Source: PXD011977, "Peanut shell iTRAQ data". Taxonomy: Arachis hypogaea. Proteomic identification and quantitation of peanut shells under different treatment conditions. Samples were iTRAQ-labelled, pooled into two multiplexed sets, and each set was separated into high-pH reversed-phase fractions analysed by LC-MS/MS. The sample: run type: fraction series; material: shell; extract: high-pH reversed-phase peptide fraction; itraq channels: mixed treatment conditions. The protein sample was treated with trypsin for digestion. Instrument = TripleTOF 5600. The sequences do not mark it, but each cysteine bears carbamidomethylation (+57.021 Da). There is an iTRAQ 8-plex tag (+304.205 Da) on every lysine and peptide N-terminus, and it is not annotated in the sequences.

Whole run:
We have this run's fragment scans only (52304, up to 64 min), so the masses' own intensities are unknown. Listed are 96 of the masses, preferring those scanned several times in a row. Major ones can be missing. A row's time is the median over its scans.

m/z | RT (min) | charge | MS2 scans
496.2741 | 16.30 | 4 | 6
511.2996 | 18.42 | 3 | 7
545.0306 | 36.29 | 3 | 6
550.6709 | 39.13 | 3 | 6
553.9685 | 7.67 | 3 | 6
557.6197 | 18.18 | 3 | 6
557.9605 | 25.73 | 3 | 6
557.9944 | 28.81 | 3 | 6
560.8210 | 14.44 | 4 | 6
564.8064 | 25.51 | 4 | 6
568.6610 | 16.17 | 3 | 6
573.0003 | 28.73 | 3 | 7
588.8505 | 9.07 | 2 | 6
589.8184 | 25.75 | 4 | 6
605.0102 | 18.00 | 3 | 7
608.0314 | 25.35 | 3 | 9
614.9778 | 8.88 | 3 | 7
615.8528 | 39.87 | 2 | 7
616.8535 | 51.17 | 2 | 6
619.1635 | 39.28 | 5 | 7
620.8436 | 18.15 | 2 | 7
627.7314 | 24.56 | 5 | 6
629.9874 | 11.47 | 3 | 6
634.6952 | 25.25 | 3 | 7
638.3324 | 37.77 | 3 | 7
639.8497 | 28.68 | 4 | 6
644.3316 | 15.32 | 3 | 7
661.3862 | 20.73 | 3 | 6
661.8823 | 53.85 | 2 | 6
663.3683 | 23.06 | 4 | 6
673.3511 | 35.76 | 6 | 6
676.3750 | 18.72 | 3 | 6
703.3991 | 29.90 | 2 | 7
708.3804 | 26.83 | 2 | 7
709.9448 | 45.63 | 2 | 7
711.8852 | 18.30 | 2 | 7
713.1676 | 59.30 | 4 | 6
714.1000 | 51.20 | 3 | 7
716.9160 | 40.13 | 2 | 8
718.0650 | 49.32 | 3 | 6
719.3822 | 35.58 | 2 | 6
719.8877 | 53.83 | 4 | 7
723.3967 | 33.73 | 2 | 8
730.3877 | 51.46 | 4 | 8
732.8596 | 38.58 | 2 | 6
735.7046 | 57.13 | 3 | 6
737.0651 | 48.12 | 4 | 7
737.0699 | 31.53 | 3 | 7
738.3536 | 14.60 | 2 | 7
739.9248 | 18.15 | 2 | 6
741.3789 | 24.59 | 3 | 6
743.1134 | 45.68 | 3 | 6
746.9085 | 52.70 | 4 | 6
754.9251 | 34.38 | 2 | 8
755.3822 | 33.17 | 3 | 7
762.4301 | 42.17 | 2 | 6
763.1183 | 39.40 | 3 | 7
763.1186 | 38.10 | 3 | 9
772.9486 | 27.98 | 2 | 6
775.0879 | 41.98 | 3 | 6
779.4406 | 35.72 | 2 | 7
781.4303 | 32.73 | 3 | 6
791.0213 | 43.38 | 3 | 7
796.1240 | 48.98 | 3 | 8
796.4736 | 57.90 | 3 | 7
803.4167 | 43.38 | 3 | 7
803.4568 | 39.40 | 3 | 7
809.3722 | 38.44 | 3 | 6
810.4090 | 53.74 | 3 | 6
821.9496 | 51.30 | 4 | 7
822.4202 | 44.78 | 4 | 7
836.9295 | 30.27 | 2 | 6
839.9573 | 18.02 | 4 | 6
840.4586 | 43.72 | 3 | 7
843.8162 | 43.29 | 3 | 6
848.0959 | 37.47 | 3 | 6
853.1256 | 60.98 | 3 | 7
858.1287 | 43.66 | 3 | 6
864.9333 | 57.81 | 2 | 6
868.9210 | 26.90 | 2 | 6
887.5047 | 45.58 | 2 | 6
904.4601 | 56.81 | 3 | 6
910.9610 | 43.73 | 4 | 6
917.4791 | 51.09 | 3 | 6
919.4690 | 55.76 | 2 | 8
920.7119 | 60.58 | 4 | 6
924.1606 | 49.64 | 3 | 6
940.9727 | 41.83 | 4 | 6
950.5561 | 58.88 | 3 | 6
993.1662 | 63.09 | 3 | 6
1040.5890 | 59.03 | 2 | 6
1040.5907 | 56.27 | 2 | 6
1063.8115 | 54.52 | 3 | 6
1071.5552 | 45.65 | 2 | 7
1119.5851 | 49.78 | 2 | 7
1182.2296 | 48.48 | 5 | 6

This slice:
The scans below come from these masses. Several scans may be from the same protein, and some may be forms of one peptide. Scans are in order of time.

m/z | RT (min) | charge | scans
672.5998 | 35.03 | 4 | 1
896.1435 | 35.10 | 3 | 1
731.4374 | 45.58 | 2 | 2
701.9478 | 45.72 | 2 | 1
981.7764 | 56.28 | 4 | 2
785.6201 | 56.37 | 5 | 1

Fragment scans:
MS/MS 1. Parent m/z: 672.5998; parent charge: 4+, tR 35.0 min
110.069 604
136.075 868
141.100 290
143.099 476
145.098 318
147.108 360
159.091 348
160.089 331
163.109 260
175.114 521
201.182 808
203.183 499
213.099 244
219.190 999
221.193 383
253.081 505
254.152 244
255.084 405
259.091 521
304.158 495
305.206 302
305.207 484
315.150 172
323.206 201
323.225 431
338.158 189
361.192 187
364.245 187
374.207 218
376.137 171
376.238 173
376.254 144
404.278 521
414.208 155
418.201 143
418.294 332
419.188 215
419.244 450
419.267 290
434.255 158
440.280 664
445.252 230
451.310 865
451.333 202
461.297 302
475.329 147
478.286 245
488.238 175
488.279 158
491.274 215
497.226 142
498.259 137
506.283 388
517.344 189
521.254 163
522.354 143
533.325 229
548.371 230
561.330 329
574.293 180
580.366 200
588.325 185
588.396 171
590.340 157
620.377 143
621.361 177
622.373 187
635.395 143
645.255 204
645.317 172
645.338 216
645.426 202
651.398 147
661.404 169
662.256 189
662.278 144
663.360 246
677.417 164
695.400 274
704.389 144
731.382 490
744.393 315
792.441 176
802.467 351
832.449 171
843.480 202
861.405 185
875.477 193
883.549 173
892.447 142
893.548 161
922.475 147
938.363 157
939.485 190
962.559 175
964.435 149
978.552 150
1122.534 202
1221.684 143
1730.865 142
Rank 1: NSPQVYETLEHQLVVAEAAQR via the M+1 peak
Chance of being right: 65%
Other contenders: NSPQ(+0.98)VYETLEHQLVVAEAAQR - 5%; none of these - 30%
The 1 Da shift has two readings: isotope or deamidation.
Assigned peaks for the leading candidate: imm. H = 110.069, imm. Y = 136.075, y4 = 445.252, a2 = 478.286, b2-H2O = 488.279, b2 = 506.283, y5 = 574.293, y6 = 645.338, y7 = 744.393, y8 = 843.480, b13^2 = 922.475, y11 = 1221.684, b12 = 1730.865

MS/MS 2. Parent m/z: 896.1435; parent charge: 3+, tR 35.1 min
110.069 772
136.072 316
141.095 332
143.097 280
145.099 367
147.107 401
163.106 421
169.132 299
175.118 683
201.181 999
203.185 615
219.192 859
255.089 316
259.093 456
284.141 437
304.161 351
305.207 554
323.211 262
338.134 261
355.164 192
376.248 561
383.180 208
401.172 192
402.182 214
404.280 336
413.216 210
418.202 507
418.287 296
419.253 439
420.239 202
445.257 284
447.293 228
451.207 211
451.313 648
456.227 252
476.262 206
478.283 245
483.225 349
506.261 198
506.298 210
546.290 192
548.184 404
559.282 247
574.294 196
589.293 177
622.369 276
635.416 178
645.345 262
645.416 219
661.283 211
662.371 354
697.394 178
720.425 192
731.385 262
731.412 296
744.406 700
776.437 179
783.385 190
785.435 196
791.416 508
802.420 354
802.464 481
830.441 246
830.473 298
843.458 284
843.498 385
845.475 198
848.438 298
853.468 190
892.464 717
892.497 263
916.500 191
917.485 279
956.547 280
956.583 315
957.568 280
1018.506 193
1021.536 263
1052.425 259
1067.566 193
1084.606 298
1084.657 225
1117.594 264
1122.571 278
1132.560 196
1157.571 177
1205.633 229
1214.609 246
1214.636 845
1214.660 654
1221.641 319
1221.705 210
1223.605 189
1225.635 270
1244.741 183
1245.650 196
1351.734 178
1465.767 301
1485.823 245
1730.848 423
Rank 1: NSPQVYETLEHQLVVAEAAQR
Chance of being right: 99%
Assigned peaks: imm. H = 110.069, y1 = 175.118, b1 = 419.253, y4 = 445.257, y5 = 574.294, b4 = 731.412, y7 = 744.406, a5 = 802.464, b5 = 830.473, y8 = 843.458, y9 = 956.547, b15^2 = 1021.536, y10-NH3 = 1067.566, y10 = 1084.606, b7 = 1122.571, b8-H2O = 1205.633, b8 = 1223.605, b10 = 1465.767, b12 = 1730.848
Probably co-isolated: AAGGTETPWAQTPVTDLTAVGEGR (3+, m/z 897.13): y4 = 418.202, b5 = 662.371, b6 = 791.416, b7 = 892.464, y10 = 1018.506, y12 = 1214.636

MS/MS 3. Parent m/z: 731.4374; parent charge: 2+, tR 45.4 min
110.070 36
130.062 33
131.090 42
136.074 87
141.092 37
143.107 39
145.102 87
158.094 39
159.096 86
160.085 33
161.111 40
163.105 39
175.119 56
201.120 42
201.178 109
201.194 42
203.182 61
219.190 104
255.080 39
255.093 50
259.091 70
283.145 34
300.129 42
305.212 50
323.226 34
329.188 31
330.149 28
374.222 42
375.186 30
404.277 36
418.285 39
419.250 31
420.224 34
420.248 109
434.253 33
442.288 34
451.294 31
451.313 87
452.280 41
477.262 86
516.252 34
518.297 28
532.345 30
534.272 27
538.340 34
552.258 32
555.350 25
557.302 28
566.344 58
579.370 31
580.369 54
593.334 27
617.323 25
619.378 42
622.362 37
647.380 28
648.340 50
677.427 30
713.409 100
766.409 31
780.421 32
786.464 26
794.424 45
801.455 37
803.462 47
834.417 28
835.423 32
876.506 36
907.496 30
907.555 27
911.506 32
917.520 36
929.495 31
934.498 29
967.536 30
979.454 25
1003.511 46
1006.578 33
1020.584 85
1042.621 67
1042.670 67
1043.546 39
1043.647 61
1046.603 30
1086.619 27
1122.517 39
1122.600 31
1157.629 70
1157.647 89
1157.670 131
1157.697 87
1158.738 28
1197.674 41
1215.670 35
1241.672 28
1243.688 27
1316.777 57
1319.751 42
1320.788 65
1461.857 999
Rank 1: DGGIFLLLGPR
Chance of being right: 90%
Assigned peaks: y1-NH3 = 158.094, y1 = 175.119, y3 = 329.188, b2 = 477.262, b3 = 534.272, y5-NH3 = 538.340, y5 = 555.350, b5 = 794.424, b6 = 907.496, b7 = 1020.584, y10 = 1042.621, precursor = 1461.857

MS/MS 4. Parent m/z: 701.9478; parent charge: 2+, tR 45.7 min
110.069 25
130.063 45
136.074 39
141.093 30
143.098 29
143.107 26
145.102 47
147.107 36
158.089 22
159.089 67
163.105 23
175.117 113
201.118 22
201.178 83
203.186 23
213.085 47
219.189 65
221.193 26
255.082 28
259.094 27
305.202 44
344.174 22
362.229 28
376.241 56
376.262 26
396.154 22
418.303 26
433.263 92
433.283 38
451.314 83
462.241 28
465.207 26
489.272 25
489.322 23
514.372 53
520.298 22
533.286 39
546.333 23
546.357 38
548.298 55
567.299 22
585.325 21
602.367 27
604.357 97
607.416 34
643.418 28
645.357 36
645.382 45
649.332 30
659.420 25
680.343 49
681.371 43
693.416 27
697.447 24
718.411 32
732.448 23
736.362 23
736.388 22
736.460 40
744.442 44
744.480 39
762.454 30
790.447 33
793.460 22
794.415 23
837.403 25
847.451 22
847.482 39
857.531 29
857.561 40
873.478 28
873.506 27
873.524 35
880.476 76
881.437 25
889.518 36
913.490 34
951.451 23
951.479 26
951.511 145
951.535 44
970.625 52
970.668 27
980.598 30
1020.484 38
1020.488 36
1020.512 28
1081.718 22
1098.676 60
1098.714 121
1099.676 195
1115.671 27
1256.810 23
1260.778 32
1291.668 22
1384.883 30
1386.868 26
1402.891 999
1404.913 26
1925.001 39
Rank 1: QLLTEILLR
Chance of being right: 50%
Other contenders: none of these - 50%
Assigned peaks: y1-NH3 = 158.089, y1 = 175.117, b1 = 433.263, y4 = 514.372, b2 = 546.357, y5 = 643.418, b3 = 659.420, y6 = 744.442, y7 = 857.531, b5 = 889.518, y8 = 970.625, b7-NH3 = 1098.676, b7 = 1115.671

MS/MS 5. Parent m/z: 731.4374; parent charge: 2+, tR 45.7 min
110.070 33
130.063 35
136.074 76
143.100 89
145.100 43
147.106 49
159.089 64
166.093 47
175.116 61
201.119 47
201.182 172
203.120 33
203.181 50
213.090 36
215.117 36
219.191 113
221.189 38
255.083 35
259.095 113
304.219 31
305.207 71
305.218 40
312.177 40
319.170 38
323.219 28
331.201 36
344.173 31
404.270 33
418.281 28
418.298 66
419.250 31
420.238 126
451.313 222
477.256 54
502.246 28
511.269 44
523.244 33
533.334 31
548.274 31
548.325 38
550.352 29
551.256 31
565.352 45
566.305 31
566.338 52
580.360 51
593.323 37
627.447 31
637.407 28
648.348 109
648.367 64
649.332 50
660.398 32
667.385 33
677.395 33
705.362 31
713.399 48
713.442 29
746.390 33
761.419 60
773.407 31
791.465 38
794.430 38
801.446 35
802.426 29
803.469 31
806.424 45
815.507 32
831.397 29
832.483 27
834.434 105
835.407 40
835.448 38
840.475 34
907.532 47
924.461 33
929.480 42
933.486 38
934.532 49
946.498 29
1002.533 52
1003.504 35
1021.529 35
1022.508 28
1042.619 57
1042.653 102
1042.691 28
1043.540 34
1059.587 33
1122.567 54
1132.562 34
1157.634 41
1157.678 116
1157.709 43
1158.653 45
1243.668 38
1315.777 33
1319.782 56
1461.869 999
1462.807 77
The same precursor as scan 3 and at about the same time. Shared peaks include scan 3's b2, b5 and y1.
Rank 1: DGGIFLLLGPR
Chance of being right: 90%
Assigned peaks: y1 = 175.116, b1 = 420.238, b2 = 477.256, b5 = 794.430, y7 = 815.507, b6 = 907.532, y10 = 1042.653, precursor = 1461.869

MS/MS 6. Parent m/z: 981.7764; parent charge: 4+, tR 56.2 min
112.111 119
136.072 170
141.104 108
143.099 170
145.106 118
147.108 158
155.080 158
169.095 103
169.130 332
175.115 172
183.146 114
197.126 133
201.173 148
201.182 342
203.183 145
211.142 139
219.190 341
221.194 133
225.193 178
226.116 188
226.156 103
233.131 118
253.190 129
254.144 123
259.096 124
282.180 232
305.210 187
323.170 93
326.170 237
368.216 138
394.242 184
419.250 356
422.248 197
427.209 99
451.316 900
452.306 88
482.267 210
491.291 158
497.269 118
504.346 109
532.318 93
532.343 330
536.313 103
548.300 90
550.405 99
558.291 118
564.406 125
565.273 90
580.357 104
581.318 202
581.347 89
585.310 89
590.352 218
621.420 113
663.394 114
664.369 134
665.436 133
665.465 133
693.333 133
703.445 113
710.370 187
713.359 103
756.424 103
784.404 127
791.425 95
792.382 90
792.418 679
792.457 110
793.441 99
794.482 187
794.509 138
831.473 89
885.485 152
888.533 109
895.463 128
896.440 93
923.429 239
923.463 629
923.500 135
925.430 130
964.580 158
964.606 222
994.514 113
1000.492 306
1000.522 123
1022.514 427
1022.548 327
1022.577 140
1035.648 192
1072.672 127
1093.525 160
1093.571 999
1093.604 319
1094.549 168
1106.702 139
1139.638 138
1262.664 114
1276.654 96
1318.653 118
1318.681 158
Rank 1: NIMEMVAPAGPVYQAGTLSGNPLAMAAGIETLK
Chance of being right: 90%
Assigned peaks: internal PLA = 282.180, internal PAGP = 323.170, b1 = 419.250, y1 = 451.316, a2 = 504.346, b2 = 532.343, y2 = 564.406, b4 = 792.418, y4 = 794.482, b5 = 923.463, y6 = 964.606, b6 = 1022.548, y7 = 1035.648, b7 = 1093.571, b10 = 1318.681

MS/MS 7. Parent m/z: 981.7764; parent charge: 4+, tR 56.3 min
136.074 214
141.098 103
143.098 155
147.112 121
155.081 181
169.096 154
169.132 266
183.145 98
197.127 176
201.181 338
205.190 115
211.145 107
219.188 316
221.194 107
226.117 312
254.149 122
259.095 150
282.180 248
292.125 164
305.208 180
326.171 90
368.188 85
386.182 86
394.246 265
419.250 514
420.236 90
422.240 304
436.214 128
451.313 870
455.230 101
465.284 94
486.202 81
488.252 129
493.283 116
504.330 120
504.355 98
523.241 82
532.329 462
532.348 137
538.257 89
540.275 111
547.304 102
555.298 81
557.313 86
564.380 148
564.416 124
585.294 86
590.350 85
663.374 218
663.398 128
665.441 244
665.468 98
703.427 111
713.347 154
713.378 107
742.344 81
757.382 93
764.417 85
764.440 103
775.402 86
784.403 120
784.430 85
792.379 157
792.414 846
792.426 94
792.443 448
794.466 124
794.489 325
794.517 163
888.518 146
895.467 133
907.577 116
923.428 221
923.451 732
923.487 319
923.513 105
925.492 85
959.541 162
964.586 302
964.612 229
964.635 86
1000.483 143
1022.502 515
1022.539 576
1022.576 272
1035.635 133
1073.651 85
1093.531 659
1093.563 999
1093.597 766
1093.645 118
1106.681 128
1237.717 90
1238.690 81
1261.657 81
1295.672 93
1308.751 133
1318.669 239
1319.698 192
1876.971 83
Same precursor as scan 6 and at about the same time. The peaks in common include scan 6's b5, b6, b7, b10, y1, y4, y6 and y7.
Rank 1: NIMEMVAPAGPVYQAGTLSGNPLAMAAGIETLK
Chance of being right: 99%
Assigned peaks: imm. Y = 136.074, internal PAG = 226.117, internal GPV = 254.149, internal PLA = 282.180, b1 = 419.250, internal PAGPV = 422.240, y1 = 451.313, internal PVYQ = 488.252, b2 = 532.348, internal PLAMAA = 555.298, b3 = 663.374, y3 = 665.441, b4-NH3 = 775.402, b4 = 792.426, y4 = 794.489, a5 = 895.467, y5 = 907.577, b5 = 923.451, y6 = 964.586, b6 = 1022.539, y7 = 1035.635, b7 = 1093.563, y8 = 1106.681, y9 = 1237.717, b9 = 1261.657, y10 = 1308.751, b10 = 1318.669, b15 = 1876.971

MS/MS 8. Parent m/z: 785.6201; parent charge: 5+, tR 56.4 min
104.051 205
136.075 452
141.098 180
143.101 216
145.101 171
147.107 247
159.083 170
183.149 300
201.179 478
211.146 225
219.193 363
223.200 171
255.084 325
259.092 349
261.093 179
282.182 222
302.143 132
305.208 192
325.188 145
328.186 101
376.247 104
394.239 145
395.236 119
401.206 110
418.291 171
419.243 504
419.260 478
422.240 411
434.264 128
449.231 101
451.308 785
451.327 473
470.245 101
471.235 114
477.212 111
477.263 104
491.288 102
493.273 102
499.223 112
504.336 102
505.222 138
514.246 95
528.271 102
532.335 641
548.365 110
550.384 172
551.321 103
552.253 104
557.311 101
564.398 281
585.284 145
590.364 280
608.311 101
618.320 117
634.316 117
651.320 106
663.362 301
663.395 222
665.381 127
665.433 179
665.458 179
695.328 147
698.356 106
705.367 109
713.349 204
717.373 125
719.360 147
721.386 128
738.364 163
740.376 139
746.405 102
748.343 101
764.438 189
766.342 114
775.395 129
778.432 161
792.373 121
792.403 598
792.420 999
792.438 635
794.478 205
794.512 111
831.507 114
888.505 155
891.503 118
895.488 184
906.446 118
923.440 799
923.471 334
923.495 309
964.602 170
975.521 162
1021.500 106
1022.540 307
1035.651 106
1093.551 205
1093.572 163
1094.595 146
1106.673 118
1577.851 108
Same neutral mass as scan 6, at another charge and at about the same time. Recurring here: scan 6's b4, b5, b6, b7, y2, y4, y6 and y7.
Rank 1: NIMEMVAPAGPVYQAGTLSGNPLAMAAGIETLK
Chance of being right: 90%
Assigned peaks: imm. M = 104.051, imm. Y = 136.075, internal PLA = 282.182, internal NPL = 325.188, internal GIET = 401.206, b1 = 419.260, internal PAGPV = 422.240, a2 = 504.336, b2 = 532.335, y2 = 564.398, y3 = 665.458, b4-NH3 = 775.395, b4 = 792.420, y4 = 794.478, b5-NH3 = 906.446, b5 = 923.471, y6 = 964.602, b6 = 1022.540, y7 = 1035.651, b7 = 1093.572, y8 = 1106.673

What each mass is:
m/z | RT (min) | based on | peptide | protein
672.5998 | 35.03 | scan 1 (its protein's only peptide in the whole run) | NSPQVYETLEHQLVVAEAAQR via the M+1 peak (uncertain) | AUGMIN subunit 4 (A0A445AQT3), if the peptide is right (rests on one peptide)
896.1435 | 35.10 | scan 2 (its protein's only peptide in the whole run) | NSPQVYETLEHQLVVAEAAQR | AUGMIN subunit 4 (A0A445AQT3) (rests on one peptide)
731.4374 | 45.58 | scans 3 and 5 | DGGIFLLLGPR | Nuclear pore protein (A0A445BYJ1)
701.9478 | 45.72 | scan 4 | QLLTEILLR (uncertain) | Nuclear pore protein (A0A445BYJ1), if the peptide is right
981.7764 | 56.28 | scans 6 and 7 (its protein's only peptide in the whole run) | NIMEMVAPAGPVYQAGTLSGNPLAMAAGIETLK | glutamate-1-semialdehyde 2,1-aminomutase (A0A445CJQ6) (rests on one peptide)
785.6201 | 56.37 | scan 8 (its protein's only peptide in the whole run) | NIMEMVAPAGPVYQAGTLSGNPLAMAAGIETLK | glutamate-1-semialdehyde 2,1-aminomutase (A0A445CJQ6) (rests on one peptide)